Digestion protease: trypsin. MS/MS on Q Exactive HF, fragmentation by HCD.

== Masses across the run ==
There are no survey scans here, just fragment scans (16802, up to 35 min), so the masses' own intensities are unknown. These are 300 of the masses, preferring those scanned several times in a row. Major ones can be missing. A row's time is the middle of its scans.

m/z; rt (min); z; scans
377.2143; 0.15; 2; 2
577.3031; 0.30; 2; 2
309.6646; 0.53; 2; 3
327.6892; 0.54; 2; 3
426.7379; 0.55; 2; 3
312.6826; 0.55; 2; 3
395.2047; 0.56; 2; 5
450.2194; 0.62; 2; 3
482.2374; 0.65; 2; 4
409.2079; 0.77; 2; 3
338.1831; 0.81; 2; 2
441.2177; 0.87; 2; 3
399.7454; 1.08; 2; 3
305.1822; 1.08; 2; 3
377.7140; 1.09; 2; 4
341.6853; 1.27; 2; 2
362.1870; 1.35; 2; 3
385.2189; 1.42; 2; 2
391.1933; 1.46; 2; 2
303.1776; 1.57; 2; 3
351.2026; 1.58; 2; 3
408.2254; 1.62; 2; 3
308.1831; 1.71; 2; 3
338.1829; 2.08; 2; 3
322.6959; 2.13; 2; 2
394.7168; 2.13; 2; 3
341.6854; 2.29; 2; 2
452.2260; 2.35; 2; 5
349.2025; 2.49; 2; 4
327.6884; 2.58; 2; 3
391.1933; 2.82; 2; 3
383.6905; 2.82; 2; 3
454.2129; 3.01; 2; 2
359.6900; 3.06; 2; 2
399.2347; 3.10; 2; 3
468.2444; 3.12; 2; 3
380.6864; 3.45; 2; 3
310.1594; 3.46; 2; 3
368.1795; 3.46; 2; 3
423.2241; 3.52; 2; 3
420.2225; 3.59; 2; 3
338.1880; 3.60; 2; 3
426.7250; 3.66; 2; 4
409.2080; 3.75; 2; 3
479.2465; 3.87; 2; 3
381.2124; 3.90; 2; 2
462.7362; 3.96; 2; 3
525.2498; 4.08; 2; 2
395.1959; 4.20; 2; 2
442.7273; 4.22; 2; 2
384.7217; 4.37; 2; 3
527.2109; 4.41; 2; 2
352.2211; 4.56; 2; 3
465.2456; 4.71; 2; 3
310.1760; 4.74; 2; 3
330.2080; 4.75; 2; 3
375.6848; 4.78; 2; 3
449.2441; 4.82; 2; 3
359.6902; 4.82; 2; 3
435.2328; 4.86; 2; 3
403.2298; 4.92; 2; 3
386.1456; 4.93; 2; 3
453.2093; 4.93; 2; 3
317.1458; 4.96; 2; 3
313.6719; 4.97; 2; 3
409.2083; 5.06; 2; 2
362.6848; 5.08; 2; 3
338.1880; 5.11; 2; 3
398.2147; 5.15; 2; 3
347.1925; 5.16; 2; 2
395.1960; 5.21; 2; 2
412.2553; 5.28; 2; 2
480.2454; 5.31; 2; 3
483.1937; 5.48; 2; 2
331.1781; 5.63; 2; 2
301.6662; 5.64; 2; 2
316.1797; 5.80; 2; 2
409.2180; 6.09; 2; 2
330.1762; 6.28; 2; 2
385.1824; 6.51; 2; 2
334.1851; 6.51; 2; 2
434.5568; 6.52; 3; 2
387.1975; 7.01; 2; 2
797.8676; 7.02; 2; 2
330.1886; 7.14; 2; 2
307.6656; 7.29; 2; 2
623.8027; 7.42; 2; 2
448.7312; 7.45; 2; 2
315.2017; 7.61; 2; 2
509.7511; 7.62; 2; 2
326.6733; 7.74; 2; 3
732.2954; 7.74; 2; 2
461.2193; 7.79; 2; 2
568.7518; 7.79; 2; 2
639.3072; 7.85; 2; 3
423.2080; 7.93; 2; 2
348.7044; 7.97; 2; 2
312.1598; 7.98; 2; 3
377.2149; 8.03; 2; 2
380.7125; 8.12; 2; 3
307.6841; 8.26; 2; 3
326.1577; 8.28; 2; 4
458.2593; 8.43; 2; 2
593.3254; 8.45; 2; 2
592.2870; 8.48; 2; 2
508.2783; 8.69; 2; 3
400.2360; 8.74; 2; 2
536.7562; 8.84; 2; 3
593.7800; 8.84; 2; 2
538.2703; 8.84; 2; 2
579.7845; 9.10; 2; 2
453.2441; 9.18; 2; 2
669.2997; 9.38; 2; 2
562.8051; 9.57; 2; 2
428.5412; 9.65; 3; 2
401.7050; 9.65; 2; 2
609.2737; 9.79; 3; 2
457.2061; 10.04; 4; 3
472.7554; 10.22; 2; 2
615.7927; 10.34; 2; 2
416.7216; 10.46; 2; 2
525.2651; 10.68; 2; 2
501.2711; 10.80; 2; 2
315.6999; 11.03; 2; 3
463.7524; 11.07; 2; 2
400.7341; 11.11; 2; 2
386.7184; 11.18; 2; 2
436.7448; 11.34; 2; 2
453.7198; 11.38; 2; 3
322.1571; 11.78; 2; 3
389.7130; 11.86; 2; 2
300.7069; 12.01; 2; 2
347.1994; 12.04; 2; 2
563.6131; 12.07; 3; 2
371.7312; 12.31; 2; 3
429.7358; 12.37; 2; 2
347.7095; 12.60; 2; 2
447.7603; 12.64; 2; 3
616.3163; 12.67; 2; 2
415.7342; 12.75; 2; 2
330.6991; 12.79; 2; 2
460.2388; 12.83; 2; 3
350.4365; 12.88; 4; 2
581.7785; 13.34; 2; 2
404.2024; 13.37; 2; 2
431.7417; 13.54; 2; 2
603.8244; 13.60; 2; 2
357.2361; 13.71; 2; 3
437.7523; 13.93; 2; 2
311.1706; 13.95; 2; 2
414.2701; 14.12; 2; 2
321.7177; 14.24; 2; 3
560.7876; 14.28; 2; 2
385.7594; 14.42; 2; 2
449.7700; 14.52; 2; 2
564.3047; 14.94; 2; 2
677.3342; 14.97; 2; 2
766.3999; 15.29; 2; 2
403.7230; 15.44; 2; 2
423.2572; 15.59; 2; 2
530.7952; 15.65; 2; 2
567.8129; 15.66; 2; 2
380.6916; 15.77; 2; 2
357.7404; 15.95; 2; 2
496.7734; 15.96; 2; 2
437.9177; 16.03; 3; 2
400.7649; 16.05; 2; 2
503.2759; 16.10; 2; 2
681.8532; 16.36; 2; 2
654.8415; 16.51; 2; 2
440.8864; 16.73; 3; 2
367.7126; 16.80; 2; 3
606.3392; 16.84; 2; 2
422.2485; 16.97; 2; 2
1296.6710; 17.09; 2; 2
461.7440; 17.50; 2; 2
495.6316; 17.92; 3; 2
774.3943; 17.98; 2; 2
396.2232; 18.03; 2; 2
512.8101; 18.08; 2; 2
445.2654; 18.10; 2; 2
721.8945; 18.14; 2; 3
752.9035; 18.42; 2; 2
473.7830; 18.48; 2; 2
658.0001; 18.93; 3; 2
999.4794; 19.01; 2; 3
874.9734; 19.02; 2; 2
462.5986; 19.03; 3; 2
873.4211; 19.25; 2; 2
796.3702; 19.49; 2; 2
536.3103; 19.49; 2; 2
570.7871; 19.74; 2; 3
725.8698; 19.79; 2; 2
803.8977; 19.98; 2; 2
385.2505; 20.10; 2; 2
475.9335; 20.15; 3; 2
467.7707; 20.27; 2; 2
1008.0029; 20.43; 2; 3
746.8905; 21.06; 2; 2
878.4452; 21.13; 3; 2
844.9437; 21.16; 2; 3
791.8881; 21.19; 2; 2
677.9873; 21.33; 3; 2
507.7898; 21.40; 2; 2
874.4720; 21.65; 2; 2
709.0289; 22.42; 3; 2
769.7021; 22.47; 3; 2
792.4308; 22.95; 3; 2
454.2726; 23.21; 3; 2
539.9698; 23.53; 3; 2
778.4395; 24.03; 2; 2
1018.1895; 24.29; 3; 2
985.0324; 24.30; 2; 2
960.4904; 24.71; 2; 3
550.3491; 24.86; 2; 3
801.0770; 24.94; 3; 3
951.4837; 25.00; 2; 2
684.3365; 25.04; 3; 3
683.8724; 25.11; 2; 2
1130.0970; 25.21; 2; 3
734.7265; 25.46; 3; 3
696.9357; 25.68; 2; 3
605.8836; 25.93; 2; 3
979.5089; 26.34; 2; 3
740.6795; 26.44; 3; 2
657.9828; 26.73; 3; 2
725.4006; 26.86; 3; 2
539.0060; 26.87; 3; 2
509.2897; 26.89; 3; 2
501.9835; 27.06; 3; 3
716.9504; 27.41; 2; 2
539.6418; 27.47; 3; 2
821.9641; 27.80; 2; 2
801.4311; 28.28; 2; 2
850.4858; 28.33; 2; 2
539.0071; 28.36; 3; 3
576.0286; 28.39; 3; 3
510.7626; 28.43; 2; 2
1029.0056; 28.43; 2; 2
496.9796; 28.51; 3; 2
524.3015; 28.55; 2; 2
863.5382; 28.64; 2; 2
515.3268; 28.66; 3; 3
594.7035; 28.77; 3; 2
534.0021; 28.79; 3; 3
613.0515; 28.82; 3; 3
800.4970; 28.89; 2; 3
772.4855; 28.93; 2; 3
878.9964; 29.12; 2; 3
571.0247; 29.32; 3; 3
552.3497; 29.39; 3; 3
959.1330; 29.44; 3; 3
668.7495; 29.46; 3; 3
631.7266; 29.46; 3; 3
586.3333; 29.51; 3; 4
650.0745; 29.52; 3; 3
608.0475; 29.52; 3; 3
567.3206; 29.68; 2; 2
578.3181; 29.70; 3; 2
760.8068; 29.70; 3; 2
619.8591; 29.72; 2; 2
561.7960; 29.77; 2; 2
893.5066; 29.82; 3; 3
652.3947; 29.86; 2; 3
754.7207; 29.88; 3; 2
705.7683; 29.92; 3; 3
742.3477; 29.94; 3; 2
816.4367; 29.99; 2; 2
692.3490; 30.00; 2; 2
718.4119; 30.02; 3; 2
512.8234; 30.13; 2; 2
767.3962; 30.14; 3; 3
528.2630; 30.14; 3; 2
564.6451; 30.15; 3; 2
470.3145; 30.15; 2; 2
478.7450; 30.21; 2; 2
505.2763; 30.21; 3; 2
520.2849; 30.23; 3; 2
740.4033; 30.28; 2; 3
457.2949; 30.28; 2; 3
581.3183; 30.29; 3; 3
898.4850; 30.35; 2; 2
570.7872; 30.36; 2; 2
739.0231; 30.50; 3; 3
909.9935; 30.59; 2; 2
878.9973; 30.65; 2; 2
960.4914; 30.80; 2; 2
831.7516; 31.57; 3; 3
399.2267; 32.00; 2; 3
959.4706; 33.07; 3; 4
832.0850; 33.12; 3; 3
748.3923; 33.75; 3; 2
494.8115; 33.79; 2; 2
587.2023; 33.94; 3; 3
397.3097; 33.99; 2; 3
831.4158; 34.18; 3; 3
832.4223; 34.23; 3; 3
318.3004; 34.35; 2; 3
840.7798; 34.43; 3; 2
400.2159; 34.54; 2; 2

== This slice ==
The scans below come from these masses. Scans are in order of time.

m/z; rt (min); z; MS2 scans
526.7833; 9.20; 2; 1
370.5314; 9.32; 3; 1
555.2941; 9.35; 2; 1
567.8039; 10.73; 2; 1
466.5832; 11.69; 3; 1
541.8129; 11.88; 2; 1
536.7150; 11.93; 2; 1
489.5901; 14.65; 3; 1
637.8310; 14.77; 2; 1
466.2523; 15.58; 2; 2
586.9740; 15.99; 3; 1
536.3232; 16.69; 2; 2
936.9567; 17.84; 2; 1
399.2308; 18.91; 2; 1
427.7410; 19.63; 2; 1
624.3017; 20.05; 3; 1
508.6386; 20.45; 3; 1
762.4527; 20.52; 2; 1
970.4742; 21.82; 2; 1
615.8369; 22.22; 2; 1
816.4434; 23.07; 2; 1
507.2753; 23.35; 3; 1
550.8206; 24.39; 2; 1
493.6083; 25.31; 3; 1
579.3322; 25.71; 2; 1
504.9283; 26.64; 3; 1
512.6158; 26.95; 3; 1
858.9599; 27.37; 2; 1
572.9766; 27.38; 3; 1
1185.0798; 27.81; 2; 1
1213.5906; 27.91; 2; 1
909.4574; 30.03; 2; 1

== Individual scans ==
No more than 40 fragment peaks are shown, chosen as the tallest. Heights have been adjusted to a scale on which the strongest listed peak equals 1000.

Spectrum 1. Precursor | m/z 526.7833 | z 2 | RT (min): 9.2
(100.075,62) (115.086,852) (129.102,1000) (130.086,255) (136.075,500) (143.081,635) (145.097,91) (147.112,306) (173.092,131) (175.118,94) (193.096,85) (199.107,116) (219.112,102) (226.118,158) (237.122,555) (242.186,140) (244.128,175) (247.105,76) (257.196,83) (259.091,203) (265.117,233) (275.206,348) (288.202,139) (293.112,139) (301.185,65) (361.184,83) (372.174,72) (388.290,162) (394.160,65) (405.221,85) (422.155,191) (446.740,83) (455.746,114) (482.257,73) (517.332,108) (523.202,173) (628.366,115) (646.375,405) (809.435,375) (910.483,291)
Leading candidate: AATYEEIKK (99%)
Peak identities: a2 115.086, y1-H2O 129.102, y1-NH3 130.086, imm Y 136.075, b2 143.081, int(AT-CO) 145.097, y1 147.112, int(AT) 173.092, b3-H2O 226.118, int(TY-CO) 237.122, int(IK) 242.186, b3 244.128, int(TY-H2O) 247.105, y2-H2O 257.196, int(EE) 259.091, int(TY) 265.117, y2 275.206, int(YE) 293.112, int(EEI) 372.174, y3 388.290, int(TYE) 394.160, y6++ 405.221, int(YEE) 422.155, y7-H2O++ 446.740, y7++ 455.746, y8-H2O++ 482.257, y4 517.332, int(TYEE) 523.202, y5-H2O 628.366, y5 646.375, y6 809.435, y7 910.483

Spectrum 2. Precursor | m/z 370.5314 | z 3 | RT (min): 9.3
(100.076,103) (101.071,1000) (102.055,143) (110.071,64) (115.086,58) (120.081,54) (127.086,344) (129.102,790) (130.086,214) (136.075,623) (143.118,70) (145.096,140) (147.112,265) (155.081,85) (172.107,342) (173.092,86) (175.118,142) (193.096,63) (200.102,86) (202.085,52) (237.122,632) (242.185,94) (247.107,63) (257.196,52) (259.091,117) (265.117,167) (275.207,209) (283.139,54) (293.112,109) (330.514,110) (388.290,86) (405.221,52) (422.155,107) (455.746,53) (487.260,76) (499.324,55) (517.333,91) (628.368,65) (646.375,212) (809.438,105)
Relative to scan 1, this peptide measures about 57.02 Da heavier. The peaks in common include scan 1's y1, y2, y3, y4, y5, y6, y6++ and y7++. Moved by the same mass: that scan's b2 to 200.102.
Leading candidate: (cam)-AATYEEIKK (70%)
Peak identities: a1 101.071, imm E 102.055, y1-H2O 129.102, y1-NH3 130.086, imm Y 136.075, int(AT-CO) 145.096, y1 147.112, int(AT-H2O) 155.081, a2 172.107, int(AT) 173.092, b2 200.102, int(TY-CO) 237.122, int(IK) 242.185, int(TY-H2O) 247.107, y2-H2O 257.196, int(EE) 259.091, int(TY) 265.117, y2 275.207, b3-H2O 283.139, int(YE) 293.112, y3 388.290, y6++ 405.221, int(YEE) 422.155, y7++ 455.746, y4-H2O 499.324, y4 517.333, y5-H2O 628.368, y5 646.375, y6 809.438

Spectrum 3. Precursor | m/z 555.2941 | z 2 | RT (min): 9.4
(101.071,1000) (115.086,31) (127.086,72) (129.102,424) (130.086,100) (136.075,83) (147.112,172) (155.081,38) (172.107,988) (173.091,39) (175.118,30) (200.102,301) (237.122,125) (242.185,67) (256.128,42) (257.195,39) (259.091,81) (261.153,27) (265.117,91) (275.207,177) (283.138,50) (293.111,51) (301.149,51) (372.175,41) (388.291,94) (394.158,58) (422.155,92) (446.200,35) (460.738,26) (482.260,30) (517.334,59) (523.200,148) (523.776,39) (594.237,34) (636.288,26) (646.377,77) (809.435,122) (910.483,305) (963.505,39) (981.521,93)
Against scan 1, this peptide measures about 57.02 Da heavier. Shared peaks include that scan's y1, y2, y3, y4, y5, y6 and y7. Moved by the same mass: that scan's b2 to 200.102, b3 to 301.149.
Leading candidate: (cam)-AATYEEIKK (85%)
Peak identities: a1 101.071, y1-H2O 129.102, y1-NH3 130.086, imm Y 136.075, y1 147.112, int(AT-H2O) 155.081, a2 172.107, int(AT) 173.091, b2 200.102, int(TY-CO) 237.122, int(IK) 242.185, y2-H2O 257.195, int(EE) 259.091, int(TY) 265.117, y2 275.207, b3-H2O 283.138, int(YE) 293.111, b3 301.149, int(EEI) 372.175, y3 388.291, int(TYE) 394.158, int(YEE) 422.155, b4-H2O 446.200, y8-H2O++ 482.260, y4 517.334, int(TYEE) 523.200, y5 646.377, y6 809.435, y7 910.483, y8-H2O 963.505, y8 981.521

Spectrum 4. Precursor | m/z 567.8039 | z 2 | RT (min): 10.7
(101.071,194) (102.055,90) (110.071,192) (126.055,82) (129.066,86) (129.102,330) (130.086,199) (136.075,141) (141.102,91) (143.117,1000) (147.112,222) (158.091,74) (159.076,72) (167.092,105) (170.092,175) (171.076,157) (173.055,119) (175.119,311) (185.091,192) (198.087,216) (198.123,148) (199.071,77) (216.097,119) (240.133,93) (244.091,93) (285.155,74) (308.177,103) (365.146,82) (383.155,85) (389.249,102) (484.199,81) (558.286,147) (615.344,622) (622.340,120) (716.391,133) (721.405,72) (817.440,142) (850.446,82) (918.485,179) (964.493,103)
Leading candidate: (cam)-INEVTSTSVK (90%)
Peak identities: imm E 102.055, y1-H2O 129.102, y1-NH3 130.086, a1 143.117, y1 147.112, b2 285.155, y6 622.340, y7 721.405, y8 850.446, y9 964.493

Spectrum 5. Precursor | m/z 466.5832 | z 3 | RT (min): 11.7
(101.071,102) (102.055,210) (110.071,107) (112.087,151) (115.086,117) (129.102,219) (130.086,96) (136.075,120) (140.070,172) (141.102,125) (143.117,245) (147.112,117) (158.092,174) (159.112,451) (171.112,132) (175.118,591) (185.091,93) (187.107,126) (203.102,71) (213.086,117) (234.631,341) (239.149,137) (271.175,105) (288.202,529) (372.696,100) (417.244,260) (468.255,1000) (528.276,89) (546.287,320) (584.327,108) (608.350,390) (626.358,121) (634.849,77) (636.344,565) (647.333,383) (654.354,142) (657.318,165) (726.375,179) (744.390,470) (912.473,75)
Leading candidate: ETVRPAPTEELR (99%)
Peak identities: a1 102.055, imm R-NH3 112.087, y1-NH3 158.092, y1 175.118, a2 203.102, b2-H2O 213.086, b4-H2O++ 234.631, y2-NH3 271.175, y2 288.202, y6++ 372.696, y3 417.244, b4-H2O 468.255, y4-H2O 528.276, y4 546.287, y10++ 584.327, a6 626.358, y11++ 634.849, b6-H2O 636.344, y5 647.333, b6 654.354, y6-H2O 726.375, y6 744.390, y8 912.473

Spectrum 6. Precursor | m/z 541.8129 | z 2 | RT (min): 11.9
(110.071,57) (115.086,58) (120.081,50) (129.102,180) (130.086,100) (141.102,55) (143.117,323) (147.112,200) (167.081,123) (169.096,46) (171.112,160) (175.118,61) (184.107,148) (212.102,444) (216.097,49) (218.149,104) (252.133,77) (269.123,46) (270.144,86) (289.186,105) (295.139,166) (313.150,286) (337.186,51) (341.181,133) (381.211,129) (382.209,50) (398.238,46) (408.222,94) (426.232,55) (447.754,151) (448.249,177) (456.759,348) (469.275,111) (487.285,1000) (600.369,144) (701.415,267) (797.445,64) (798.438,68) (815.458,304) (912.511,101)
Leading candidate: VAPNTIPTAAK (99%)
Peak identities: y1-H2O 129.102, y1-NH3 130.086, int(AP-CO) 141.102, a2 143.117, y1 147.112, int(AP) 169.096, b2 171.112, int(PN-CO) 184.107, int(PN) 212.102, int(NT) 216.097, y2 218.149, int(PTA-H2O) 252.133, int(PTA) 270.144, y3 289.186, int(PNT-H2O) 295.139, int(PNT) 313.150, int(PTAA) 341.181, b4 382.209, int(PNTI) 426.232, y9-H2O++ 447.754, y9-NH3++ 448.249, y9++ 456.759, y5-H2O 469.275, y5 487.285, y6 600.369, y7 701.415, y8-H2O 797.445, y8-NH3 798.438, y8 815.458, y9 912.511

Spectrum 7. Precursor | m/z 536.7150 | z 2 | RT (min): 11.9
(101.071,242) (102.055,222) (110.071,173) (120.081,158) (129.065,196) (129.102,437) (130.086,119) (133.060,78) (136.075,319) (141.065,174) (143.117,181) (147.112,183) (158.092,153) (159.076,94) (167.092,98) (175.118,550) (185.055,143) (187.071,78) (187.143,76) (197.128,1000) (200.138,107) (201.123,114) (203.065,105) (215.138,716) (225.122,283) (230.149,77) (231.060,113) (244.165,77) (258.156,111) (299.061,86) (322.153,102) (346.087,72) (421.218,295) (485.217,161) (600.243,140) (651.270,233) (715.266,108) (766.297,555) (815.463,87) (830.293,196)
Leading candidate: ELDDDYM(ox)R (99%)
Peak identities: a1 102.055, imm Y 136.075, y1-NH3 158.092, y1 175.118, a2 215.138, b2-H2O 225.122, y2-CH4SO 258.156, y2 322.153, int(DDD) 346.087, y3-CH4SO 421.218, y3 485.217, y4 600.243, y5-CH4SO 651.270, y5 715.266, y6-CH4SO 766.297, y6 830.293

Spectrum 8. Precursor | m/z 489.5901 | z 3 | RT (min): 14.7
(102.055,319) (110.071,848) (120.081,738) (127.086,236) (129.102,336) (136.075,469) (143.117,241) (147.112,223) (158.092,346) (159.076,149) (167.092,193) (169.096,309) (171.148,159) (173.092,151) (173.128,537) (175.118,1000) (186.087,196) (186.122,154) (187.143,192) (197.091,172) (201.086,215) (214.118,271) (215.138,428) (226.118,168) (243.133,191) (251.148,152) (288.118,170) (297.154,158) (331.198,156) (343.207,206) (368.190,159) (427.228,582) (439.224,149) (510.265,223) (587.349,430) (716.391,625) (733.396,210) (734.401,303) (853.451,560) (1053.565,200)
Leading candidate: VNAESLHEAVLER (99%)
Peak identities: imm E 102.055, imm H 110.071, y1-NH3 158.092, int(AE-CO) 173.092, y1 175.118, int(NA) 186.087, a2 186.122, b2-NH3 197.091, int(AE) 201.086, b2 214.118, int(LE-CO) 215.138, int(LE) 243.133, int(LH) 251.148, int(AES) 288.118, y7++ 427.228, y5 587.349, y6 716.391, y7 853.451, y9 1053.565

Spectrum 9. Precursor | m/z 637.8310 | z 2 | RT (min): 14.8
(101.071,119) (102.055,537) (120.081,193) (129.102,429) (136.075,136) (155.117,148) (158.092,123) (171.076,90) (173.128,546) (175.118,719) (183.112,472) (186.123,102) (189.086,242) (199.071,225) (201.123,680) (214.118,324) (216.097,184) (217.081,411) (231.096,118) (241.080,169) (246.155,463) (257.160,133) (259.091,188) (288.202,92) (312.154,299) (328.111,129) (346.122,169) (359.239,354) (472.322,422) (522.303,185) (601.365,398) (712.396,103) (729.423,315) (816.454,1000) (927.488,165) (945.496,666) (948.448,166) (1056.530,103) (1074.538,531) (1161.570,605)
Leading candidate: LSEESQELLAR (99%)
Peak identities: imm Q 101.071, imm E 102.055, y1-NH3 158.092, a2 173.128, y1 175.118, b2-H2O 183.112, int(SE-CO) 189.086, int(SE-H2O) 199.071, b2 201.123, int(SQ) 216.097, int(SE) 217.081, int(EE-CO) 231.096, int(EE-H2O) 241.080, y2 246.155, int(EE) 259.091, b3-H2O 312.154, int(SEE-H2O) 328.111, int(SEE) 346.122, y3 359.239, y4 472.322, y5 601.365, y6-NH3 712.396, y6 729.423, y7 816.454, y8-H2O 927.488, y8 945.496, y9-H2O 1056.530, y9 1074.538, y10 1161.570

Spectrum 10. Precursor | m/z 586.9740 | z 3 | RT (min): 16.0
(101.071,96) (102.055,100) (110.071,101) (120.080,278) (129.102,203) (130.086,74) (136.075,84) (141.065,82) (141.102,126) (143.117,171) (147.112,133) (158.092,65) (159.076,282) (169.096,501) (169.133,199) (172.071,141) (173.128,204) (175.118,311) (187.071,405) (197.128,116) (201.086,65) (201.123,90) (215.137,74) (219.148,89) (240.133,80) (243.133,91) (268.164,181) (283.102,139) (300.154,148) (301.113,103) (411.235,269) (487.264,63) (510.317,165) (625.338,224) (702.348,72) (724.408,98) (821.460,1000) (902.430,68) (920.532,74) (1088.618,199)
Leading candidate: DALEGNAPAVPVDVVHR (99%)
Peak identities: imm E 102.055, imm H 110.071, int(AP-CO) 141.102, y1-NH3 158.092, a2 159.076, int(AP) 169.096, int(VP-CO) 169.133, int(GN) 172.071, y1 175.118, b2 187.071, int(VP) 197.128, int(LE-CO) 215.137, int(APA) 240.133, int(LE) 243.133, int(PAV) 268.164, int(EGN-H2O) 283.102, b3 300.154, int(EGN) 301.113, y7++ 411.235, y4 510.317, y5 625.338, y6 724.408, y7 821.460, y8 920.532, y10 1088.618

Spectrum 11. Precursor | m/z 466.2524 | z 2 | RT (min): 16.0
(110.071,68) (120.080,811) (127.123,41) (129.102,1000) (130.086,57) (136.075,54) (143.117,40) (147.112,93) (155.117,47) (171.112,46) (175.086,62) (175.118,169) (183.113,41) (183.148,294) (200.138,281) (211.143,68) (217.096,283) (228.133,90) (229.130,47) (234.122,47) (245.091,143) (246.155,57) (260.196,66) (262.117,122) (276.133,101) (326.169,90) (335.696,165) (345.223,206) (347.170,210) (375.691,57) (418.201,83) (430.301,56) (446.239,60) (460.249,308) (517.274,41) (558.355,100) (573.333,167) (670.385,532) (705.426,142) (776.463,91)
Leading candidate: FNPIDVAR (99%)
Peak identities: imm F 120.080, int(VA-CO) 143.117, int(VA) 171.112, y1 175.118, int(PI-CO) 183.148, int(PI) 211.143, y2-NH3 229.130, a2 234.122, b2-NH3 245.091, y2 246.155, b2 262.117, int(PID) 326.169, y6++ 335.696, y3 345.223, y4 460.249, y5 573.333, y6 670.385

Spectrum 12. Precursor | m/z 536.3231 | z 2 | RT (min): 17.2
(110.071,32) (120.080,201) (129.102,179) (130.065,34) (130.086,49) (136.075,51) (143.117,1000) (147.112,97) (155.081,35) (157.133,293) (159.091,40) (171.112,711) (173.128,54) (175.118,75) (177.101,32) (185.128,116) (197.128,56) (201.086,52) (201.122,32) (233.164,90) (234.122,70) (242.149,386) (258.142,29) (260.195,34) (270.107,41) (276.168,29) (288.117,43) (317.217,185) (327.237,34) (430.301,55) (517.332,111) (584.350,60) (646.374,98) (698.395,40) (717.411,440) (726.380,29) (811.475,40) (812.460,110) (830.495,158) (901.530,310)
Leading candidate: AVAIAESIGIK (99%)
Peak identities: y1-H2O 129.102, y1-NH3 130.086, a2 143.117, y1 147.112, int(AI-CO) 157.133, b2 171.112, int(SI-CO) 173.128, int(AI) 185.128, int(AE) 201.086, int(SI) 201.122, b3 242.149, int(SIG) 258.142, y2 260.195, int(AES-H2O) 270.107, int(AES) 288.117, y3 317.217, y4 430.301, y5 517.332, y6 646.374, y7 717.411, y8 830.495, y9 901.530

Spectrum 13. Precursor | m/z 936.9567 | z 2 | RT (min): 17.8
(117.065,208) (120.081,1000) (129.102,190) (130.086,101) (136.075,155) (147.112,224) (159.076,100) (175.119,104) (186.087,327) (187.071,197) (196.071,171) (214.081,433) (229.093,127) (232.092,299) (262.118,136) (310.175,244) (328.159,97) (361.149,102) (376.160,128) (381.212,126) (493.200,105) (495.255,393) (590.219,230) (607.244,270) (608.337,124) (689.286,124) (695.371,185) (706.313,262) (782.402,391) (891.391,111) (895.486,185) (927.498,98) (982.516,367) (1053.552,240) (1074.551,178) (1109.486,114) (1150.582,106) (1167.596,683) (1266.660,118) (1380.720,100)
Leading candidate: (cam)-SSFNNVNASISSINAYK (65%)
Peak identities: a1 117.065, imm F 120.081, y1-H2O 129.102, y1-NH3 130.086, imm Y 136.075, y1 147.112, int(AS) 159.076, int(NA) 186.087, b2-H2O 214.081, int(NN) 229.093, b2 232.092, int(FN) 262.118, y2 310.175, int(NNV) 328.159, b3-H2O 361.149, int(FNN) 376.160, y3 381.212, b4 493.200, y4 495.255, b5-NH3 590.219, b5 607.244, y5 608.337, b6-NH3 689.286, y6 695.371, b6 706.313, y7 782.402, b8 891.391, y8 895.486, y9 982.516, y10 1053.552, y11 1167.596, y12 1266.660

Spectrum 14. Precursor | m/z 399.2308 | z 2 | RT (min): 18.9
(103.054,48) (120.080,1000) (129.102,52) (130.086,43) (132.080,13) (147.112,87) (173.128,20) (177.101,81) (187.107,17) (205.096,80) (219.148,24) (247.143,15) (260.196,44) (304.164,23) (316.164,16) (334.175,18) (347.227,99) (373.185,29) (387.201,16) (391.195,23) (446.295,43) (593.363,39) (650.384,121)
Leading candidate: FGFVSLK (99%)
Peak identities: imm F 120.080, y1-H2O 129.102, y1-NH3 130.086, y1 147.112, a2 177.101, int(VS) 187.107, b2 205.096, int(FV-CO) 219.148, int(FV) 247.143, y2 260.196, int(GFV) 304.164, int(FVS-H2O) 316.164, int(FVS) 334.175, y3 347.227, int(GFVS) 391.195, y4 446.295, y5 593.363, y6 650.384

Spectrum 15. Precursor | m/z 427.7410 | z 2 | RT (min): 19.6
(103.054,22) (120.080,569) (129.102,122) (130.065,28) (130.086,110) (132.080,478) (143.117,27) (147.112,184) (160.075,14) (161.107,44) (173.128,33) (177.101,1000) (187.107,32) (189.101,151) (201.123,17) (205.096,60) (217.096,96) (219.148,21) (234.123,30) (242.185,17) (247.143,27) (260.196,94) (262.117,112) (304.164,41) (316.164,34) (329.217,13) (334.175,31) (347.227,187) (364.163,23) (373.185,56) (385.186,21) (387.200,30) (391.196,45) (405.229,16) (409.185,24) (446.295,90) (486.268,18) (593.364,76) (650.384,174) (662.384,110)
Against scan 14, this peptide measures about 57.02 Da heavier. Recurring here: scan 14's y1, y2, y3, y4, y5 and y6. Moved by the same mass: that scan's b2 to 262.117.
Leading candidate: (cam)-FGFVSLK (90%)
Peak identities: imm F 120.080, y1-H2O 129.102, y1-NH3 130.086, y1 147.112, int(SL-CO) 173.128, a1 177.101, int(VS) 187.107, int(SL) 201.123, b1 205.096, int(FV-CO) 219.148, a2 234.123, y2-H2O 242.185, int(FV) 247.143, y2 260.196, b2 262.117, int(GFV) 304.164, int(FVS-H2O) 316.164, y3-H2O 329.217, int(FVS) 334.175, y3 347.227, int(GFVS) 391.196, b3 409.185, y4 446.295, y5 593.364, y6 650.384

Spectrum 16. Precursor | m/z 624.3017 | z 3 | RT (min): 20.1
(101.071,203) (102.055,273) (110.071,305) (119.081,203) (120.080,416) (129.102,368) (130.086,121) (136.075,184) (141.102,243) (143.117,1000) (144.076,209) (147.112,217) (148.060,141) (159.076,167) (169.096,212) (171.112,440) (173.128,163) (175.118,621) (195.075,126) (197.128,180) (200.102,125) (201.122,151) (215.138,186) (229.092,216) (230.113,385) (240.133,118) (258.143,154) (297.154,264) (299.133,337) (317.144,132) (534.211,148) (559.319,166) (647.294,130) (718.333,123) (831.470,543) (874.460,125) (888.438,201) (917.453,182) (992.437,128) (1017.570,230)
Leading candidate: GLADDNHFIGLAIDEDR (90%)
Peak identities: imm E 102.055, imm H 110.071, imm F 120.080, a2 143.117, b2 171.112, y1 175.118, y4 534.211, y5 647.294, y6 718.333, y8 888.438

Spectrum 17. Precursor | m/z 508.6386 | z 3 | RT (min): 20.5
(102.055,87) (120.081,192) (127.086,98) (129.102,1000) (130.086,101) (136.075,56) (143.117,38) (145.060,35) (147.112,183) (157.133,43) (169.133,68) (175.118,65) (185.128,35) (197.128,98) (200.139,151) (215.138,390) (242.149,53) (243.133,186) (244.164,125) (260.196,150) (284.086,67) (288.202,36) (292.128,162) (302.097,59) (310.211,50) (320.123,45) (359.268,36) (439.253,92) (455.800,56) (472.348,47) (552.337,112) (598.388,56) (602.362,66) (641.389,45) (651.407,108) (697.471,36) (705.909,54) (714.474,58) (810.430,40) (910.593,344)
Leading candidate: IEGDAKPVLELVLK (99%)
Peak identities: imm E 102.055, y1-H2O 129.102, y1-NH3 130.086, y1 147.112, a2 215.138, b2 243.133, y2 260.196, int(EGD-H2O) 284.086, int(EGD) 302.097, int(PVL) 310.211, y3 359.268, int(PVLE) 439.253, y8++ 455.800, y4 472.348, int(PVLEL) 552.337, y12++ 641.389, int(PVLELV) 651.407, y13++ 705.909, y6 714.474, b8 810.430, y8 910.593

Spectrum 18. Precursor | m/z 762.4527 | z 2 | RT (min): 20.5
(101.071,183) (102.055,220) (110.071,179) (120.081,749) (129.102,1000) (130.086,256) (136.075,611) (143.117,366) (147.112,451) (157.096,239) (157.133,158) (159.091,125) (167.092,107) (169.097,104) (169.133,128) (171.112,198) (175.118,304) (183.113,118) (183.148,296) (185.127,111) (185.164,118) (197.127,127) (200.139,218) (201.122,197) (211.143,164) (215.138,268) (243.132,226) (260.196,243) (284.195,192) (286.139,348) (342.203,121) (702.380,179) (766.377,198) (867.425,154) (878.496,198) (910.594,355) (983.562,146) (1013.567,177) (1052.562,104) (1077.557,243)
Same neutral mass as scan 17, in a different charge state and at about the same time. Shared peaks include that scan's b2, y1, y2 and y8.
Leading candidate: IEGDAKPVLELVLK (90%)
Peak identities: imm E 102.055, y1-H2O 129.102, y1-NH3 130.086, y1 147.112, a2 215.138, b2 243.132, y2 260.196, y8 910.594, b10 1052.562

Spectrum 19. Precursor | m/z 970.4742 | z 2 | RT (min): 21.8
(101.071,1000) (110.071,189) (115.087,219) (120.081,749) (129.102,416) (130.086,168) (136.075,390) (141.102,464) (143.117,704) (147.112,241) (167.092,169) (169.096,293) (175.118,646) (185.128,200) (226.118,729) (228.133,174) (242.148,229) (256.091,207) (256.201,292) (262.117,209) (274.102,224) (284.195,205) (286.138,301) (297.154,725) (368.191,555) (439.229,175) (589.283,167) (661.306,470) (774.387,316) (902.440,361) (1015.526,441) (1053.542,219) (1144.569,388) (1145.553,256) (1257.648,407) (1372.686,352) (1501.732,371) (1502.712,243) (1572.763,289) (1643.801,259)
Leading candidate: APQAAEDLELQLGENWR (99%)
Peak identities: imm Q 101.071, a2 141.102, b2 169.096, y1 175.118, int(PQ) 226.118, int(LQ) 242.148, b3 297.154, b4 368.191, b5 439.229, y5 661.306, y6 774.387, y7 902.440, y8 1015.526, y9 1144.569, y10 1257.648, y11 1372.686, y12 1501.732, y13 1572.763, y14 1643.801

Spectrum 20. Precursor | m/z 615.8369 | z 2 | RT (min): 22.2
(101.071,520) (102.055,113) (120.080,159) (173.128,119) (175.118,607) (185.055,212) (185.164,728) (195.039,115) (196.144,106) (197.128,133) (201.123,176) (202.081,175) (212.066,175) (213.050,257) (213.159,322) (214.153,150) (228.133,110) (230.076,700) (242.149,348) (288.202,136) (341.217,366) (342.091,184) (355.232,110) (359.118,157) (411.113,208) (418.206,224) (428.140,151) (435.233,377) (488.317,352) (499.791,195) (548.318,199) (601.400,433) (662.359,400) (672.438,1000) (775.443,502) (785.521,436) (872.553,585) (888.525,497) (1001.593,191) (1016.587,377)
Leading candidate: DNESLALSILR (99%)
Peak identities: imm E 102.055, int(SL-CO) 173.128, y1 175.118, int(SL) 201.123, a2 202.081, b2-H2O 212.066, b2-NH3 213.050, b2 230.076, y2 288.202, b3-NH3 342.091, b3 359.118, b4-H2O 428.140, y4 488.317, y5 601.400, y6 672.438, y7 785.521, y8 872.553, y9 1001.593

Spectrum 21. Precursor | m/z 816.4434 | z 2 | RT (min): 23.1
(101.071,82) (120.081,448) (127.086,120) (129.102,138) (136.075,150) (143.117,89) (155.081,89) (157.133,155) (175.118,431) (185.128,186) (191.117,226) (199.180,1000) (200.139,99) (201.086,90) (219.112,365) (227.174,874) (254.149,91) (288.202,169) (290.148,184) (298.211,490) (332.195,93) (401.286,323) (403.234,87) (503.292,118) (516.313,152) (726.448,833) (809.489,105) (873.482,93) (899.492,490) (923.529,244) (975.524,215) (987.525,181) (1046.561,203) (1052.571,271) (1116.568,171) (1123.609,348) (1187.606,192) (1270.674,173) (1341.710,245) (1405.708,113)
Leading candidate: LIAFAENM(ox)PIDILR (99%)
Peak identities: imm F 120.081, int(IA-CO) 157.133, y1 175.118, int(IA) 185.128, int(AF-CO) 191.117, a2 199.180, int(AE) 201.086, int(AF) 219.112, b2 227.174, y2 288.202, int(AFA) 290.148, b3 298.211, int(IAF) 332.195, y3 401.286, int(IAFA) 403.234, b5 516.313, y6 726.448, y7-CH4SO 809.489, y7 873.482, y8-CH4SO 923.529, y8 987.525, y9-CH4SO 1052.571, b10 1116.568, y10-CH4SO 1123.609, y10 1187.606, y11-CH4SO 1270.674, y12-CH4SO 1341.710, y12 1405.708

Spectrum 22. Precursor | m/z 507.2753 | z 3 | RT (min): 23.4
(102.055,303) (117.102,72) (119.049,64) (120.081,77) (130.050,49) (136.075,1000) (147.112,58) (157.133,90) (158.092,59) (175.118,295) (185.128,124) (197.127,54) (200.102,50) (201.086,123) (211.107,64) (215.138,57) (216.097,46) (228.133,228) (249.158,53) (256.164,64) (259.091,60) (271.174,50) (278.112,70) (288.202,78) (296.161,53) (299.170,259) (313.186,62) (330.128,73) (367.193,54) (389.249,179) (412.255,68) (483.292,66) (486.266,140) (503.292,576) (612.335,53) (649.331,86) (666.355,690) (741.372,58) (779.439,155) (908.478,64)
Leading candidate: VQALAEELYNTLR (99%)
Peak identities: imm E 102.055, imm Y 136.075, int(AL-CO) 157.133, y1-NH3 158.092, y1 175.118, int(AL) 185.128, int(TL-H2O) 197.127, int(QA) 200.102, int(AE) 201.086, b2-NH3 211.107, int(TL) 215.138, int(NT) 216.097, b2 228.133, int(ALA) 256.164, int(EE) 259.091, a3 271.174, int(YN) 278.112, y2 288.202, b3 299.170, int(QAL) 313.186, int(AEE) 330.128, y3 389.249, b4 412.255, b5 483.292, y4-NH3 486.266, y4 503.292, b6 612.335, y5-NH3 649.331, y5 666.355, b7 741.372, y6 779.439, y7 908.478

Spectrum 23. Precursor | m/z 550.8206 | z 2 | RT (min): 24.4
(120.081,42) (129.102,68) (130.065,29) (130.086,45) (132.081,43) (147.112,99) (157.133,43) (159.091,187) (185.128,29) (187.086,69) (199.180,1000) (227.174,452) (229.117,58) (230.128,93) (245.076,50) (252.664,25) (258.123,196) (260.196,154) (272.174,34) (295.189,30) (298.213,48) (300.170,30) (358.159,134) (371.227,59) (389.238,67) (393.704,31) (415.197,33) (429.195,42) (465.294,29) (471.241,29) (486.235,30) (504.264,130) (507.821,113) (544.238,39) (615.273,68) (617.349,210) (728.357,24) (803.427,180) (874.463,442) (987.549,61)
Leading candidate: LLAWLDELK (99%)
Peak identities: y1-H2O 129.102, y1-NH3 130.086, y1 147.112, int(LA-CO) 157.133, imm W 159.091, int(LA) 185.128, a2 199.180, b2 227.174, int(LD) 229.117, int(AW-CO) 230.128, int(DE) 245.076, int(AW) 258.123, y2 260.196, b3 298.213, y5-H2O++ 300.170, int(LDE) 358.159, y3-H2O 371.227, y3 389.238, y6-NH3++ 393.704, int(WLD) 415.197, int(LDEL) 471.241, int(AWLD) 486.235, y4 504.264, int(WLDE) 544.238, y5 617.349, y6 803.427, y7 874.463, y8 987.549

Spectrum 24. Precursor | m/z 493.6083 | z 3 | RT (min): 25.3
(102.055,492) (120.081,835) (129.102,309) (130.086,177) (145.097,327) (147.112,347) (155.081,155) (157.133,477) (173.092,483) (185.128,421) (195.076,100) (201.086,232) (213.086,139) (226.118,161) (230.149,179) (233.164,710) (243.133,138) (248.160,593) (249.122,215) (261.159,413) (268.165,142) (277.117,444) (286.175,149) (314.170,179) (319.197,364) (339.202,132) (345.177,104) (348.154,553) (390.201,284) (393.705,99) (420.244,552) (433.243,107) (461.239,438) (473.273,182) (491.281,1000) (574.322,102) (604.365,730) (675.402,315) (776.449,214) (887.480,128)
Leading candidate: IFEALETALATATK (99%)
Peak identities: imm E 102.055, imm F 120.081, y1-H2O 129.102, y1-NH3 130.086, int(TA-CO) 145.097, y1 147.112, int(TA-H2O) 155.081, int(AL-CO) 157.133, int(TA) 173.092, int(AL) 185.128, int(EA) 201.086, y2-H2O 230.149, a2 233.164, int(LE) 243.133, y2 248.160, int(FE-CO) 249.122, b2 261.159, int(TAL-H2O) 268.165, int(FE) 277.117, int(TAL) 286.175, int(EAL) 314.170, y3 319.197, int(ATAT) 345.177, int(FEA) 348.154, b3 390.201, y4 420.244, a4 433.243, b4 461.239, y5-H2O 473.273, y5 491.281, b5 574.322, y6 604.365, y7 675.402, y8 776.449, y9-H2O 887.480

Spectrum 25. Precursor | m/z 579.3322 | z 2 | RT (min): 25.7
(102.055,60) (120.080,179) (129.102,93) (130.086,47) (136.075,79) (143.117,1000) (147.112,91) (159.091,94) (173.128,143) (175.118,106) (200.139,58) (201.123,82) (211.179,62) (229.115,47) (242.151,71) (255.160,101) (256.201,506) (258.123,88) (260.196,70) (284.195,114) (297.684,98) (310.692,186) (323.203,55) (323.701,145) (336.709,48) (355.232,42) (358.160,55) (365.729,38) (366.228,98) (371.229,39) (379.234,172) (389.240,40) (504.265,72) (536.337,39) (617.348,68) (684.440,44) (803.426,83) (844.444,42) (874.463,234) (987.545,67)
Against scan 23, the neutral mass is about 57.02 Da heavier. Recurring here: that scan's y1, y2, y3, y4, y5, y6, y7 and y8. Moved by the same mass: that scan's b2 to 284.195, b3 to 355.232.
Leading candidate: (cam)-LLAWLDELK (85%)
Peak identities: imm E 102.055, y1-H2O 129.102, y1-NH3 130.086, a1 143.117, y1 147.112, imm W 159.091, int(LD-CO) 201.123, int(LD) 229.115, a2 256.201, int(AW) 258.123, y2 260.196, b2 284.195, b3 355.232, int(LDE) 358.160, y3-H2O 371.229, y3 389.240, y4 504.265, y5 617.348, y6 803.426, y7 874.463, y8 987.545

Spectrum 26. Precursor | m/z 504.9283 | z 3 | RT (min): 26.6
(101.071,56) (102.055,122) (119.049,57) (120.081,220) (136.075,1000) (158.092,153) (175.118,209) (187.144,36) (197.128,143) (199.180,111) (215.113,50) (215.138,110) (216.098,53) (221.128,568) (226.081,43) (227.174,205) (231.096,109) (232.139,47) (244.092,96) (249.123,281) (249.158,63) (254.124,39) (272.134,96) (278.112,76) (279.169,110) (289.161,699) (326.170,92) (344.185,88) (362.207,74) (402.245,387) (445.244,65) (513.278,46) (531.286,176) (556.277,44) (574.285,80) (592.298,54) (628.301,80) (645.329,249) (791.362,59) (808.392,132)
Leading candidate: TFLTEIYNEIGGR (99%)
Peak identities: imm E 102.055, imm F 120.081, imm Y 136.075, y1-NH3 158.092, y1 175.118, int(LT-CO) 187.144, int(LT-H2O) 197.128, y2-NH3 215.113, int(LT) 215.138, int(NE-CO) 216.098, a2 221.128, int(NE-H2O) 226.081, int(TE) 231.096, y2 232.139, int(NE) 244.092, b2 249.123, y3-NH3 272.134, int(YN) 278.112, y3 289.161, b3 362.207, y4 402.245, b4-H2O 445.244, y5-H2O 513.278, y5 531.286, b5-H2O 574.285, b5 592.298, y6-NH3 628.301, y6 645.329, y7-NH3 791.362, y7 808.392

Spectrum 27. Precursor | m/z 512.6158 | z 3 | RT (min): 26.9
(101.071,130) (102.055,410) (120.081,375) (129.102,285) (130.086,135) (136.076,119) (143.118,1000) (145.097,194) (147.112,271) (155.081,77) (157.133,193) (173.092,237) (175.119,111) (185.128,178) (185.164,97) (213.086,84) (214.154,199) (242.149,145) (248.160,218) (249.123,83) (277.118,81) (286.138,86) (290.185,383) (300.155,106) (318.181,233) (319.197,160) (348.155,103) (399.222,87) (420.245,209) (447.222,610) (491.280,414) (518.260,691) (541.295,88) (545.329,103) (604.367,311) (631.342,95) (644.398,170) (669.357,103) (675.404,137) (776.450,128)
Against scan 24, the neutral mass is about 57.02 Da heavier. Shared peaks include scan 24's y1, y2, y3, y4, y5, y6, y7 and y8. Moved by the same mass: scan 24's b2 to 318.181, b3 to 447.222, b4 to 518.260, b5 to 631.342.
Leading candidate: (cam)-IFEALETALATATK (75%)
Peak identities: imm E 102.055, imm F 120.081, y1-H2O 129.102, y1-NH3 130.086, a1 143.118, int(TA-CO) 145.097, y1 147.112, int(TA-H2O) 155.081, int(AL-CO) 157.133, int(TA) 173.092, int(AL) 185.128, y2 248.160, int(FE-CO) 249.123, int(FE) 277.118, a2 290.185, b2 318.181, y3 319.197, int(FEA) 348.155, y4 420.245, b3 447.222, y5 491.280, b4 518.260, y6 604.367, b5 631.342, y7 675.404, y8 776.450

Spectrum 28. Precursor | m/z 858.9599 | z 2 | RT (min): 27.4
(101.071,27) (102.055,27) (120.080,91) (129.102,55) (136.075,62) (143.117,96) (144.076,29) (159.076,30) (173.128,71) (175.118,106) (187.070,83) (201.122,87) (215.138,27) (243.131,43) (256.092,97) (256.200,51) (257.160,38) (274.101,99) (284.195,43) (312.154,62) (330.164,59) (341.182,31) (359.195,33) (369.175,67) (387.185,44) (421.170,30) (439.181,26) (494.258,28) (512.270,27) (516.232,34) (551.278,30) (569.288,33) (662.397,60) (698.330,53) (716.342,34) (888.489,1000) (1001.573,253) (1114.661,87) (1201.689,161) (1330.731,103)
Leading candidate: GESLESLIPEAFAVVR (99%)
Peak identities: imm E 102.055, imm F 120.080, a2 159.076, int(SL-CO) 173.128, y1 175.118, b2 187.070, int(SL) 201.122, int(LE-CO) 215.138, int(LE) 243.131, b3-H2O 256.092, y2-NH3 257.160, b3 274.101, int(ESL-H2O) 312.154, int(ESL) 330.164, b4-H2O 369.175, b4 387.185, b5 516.232, y6 662.397, b7-H2O 698.330, b7 716.342, y8 888.489, y9 1001.573, y10 1114.661, y11 1201.689, y12 1330.731

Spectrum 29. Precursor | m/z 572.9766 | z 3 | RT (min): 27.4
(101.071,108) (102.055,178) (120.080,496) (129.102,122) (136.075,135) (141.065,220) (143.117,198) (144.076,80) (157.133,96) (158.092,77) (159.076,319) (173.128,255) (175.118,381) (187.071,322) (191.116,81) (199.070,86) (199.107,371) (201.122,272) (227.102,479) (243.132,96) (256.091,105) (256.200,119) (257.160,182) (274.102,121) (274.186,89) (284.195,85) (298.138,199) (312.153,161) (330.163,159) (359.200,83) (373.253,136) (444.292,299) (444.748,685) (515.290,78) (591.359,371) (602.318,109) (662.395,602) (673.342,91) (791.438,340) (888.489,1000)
The same neutral mass as scan 28, at another charge and at about the same time. Recurring here: that scan's b2, b3, y1, y6 and y8.
Leading candidate: GESLESLIPEAFAVVR (99%)
Peak identities: imm E 102.055, imm F 120.080, y1-NH3 158.092, a2 159.076, int(SL-CO) 173.128, y1 175.118, b2 187.071, int(PE-CO) 199.107, int(SL) 201.122, int(PE) 227.102, int(LE) 243.132, b3-H2O 256.091, y2-NH3 257.160, b3 274.102, y2 274.186, int(PEA) 298.138, int(ESL-H2O) 312.153, int(ESL) 330.163, y3 373.253, y4 444.292, y8++ 444.748, y5 591.359, y6 662.395, y7 791.438, y8 888.489

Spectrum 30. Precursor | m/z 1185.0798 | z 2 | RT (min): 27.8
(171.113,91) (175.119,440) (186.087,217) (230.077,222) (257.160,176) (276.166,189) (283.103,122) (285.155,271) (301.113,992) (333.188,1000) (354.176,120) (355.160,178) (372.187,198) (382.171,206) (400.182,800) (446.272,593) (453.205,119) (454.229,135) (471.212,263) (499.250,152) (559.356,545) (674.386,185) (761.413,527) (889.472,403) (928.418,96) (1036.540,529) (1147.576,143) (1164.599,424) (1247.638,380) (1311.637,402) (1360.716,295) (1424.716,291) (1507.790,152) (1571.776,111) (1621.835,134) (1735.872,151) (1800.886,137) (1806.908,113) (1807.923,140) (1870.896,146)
Leading candidate: VDGGAVANNFLM(ox)QFQSDILGTR (99%)
Peak identities: int(AV) 171.113, y1 175.119, int(AN) 186.087, int(DGG) 230.077, y2 276.166, int(VAN) 285.155, int(DGGA) 301.113, y3 333.188, a5 372.187, b5-H2O 382.171, b5 400.182, y4 446.272, b6 499.250, y5 559.356, y6 674.386, y7 761.413, y8 889.472, b10-NH3 928.418, y9 1036.540, y10-NH3 1147.576, y10 1164.599, y11-CH4SO 1247.638, y11 1311.637, y12-CH4SO 1360.716, y12 1424.716, y13-CH4SO 1507.790, y13 1571.776, y14-CH4SO 1621.835, y15-CH4SO 1735.872, y16-CH4SO 1806.908, y16-CH4SO M+1 1807.923, y16 1870.896

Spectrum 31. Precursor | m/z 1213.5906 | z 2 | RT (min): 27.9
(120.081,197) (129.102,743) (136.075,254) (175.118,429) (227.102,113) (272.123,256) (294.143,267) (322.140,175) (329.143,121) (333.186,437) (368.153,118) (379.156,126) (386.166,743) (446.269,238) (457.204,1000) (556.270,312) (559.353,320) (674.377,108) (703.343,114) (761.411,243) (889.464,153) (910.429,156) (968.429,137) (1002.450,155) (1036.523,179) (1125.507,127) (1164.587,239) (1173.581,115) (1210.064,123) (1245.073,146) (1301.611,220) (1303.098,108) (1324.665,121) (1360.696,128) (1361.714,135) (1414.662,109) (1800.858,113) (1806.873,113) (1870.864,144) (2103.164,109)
Relative to scan 30, the neutral mass is about 57.02 Da heavier. Shared peaks include scan 30's y1, y3, y4, y5, y6, y7, y8 and y10. Shifted by that mass: that scan's b5 to 457.204, b6 to 556.270.
Leading candidate: (cam)-VDGGAVANNFLM(ox)QFQSDILGTR (75%)
Peak identities: imm F 120.081, a1 129.102, y1 175.118, b2 272.123, b3 329.143, y3 333.186, b4-H2O 368.153, b4 386.166, y4 446.269, b5 457.204, b6 556.270, y5 559.353, y6 674.377, y7 761.411, y8 889.464, b10 1002.450, y10 1164.587

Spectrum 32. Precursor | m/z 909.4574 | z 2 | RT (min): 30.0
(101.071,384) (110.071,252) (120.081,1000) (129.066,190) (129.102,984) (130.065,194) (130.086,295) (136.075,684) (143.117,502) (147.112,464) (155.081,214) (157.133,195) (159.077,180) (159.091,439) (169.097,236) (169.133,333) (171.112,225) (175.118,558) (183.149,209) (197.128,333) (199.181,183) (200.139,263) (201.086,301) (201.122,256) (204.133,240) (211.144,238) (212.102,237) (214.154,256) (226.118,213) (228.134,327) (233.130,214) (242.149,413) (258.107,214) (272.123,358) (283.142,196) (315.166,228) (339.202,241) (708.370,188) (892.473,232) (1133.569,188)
Leading candidate: not identified

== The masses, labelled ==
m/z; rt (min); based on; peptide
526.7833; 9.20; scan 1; AATYEEIKK
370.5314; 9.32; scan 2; (cam)-AATYEEIKK (uncertain)
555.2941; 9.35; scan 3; (cam)-AATYEEIKK
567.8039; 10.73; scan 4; (cam)-INEVTSTSVK
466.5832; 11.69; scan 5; ETVRPAPTEELR
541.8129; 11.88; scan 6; VAPNTIPTAAK
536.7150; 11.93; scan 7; ELDDDYM(ox)R
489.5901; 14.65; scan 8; VNAESLHEAVLER
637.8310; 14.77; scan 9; LSEESQELLAR
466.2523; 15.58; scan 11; FNPIDVAR
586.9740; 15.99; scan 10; DALEGNAPAVPVDVVHR
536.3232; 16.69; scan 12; AVAIAESIGIK
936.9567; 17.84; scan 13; (cam)-SSFNNVNASISSINAYK (uncertain)
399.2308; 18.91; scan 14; FGFVSLK
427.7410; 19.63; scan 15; (cam)-FGFVSLK
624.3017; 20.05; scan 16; GLADDNHFIGLAIDEDR
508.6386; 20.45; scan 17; IEGDAKPVLELVLK
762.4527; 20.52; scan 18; IEGDAKPVLELVLK
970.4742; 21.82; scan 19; APQAAEDLELQLGENWR
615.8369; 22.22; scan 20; DNESLALSILR
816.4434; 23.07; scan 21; LIAFAENM(ox)PIDILR
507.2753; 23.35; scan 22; VQALAEELYNTLR
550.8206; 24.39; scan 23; LLAWLDELK
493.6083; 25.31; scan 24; IFEALETALATATK
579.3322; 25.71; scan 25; (cam)-LLAWLDELK
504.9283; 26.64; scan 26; TFLTEIYNEIGGR
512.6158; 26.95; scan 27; (cam)-IFEALETALATATK (uncertain)
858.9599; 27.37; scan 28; GESLESLIPEAFAVVR
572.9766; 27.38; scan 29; GESLESLIPEAFAVVR
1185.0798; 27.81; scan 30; VDGGAVANNFLM(ox)QFQSDILGTR
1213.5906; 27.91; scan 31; (cam)-VDGGAVANNFLM(ox)QFQSDILGTR (uncertain)
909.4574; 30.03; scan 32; unknown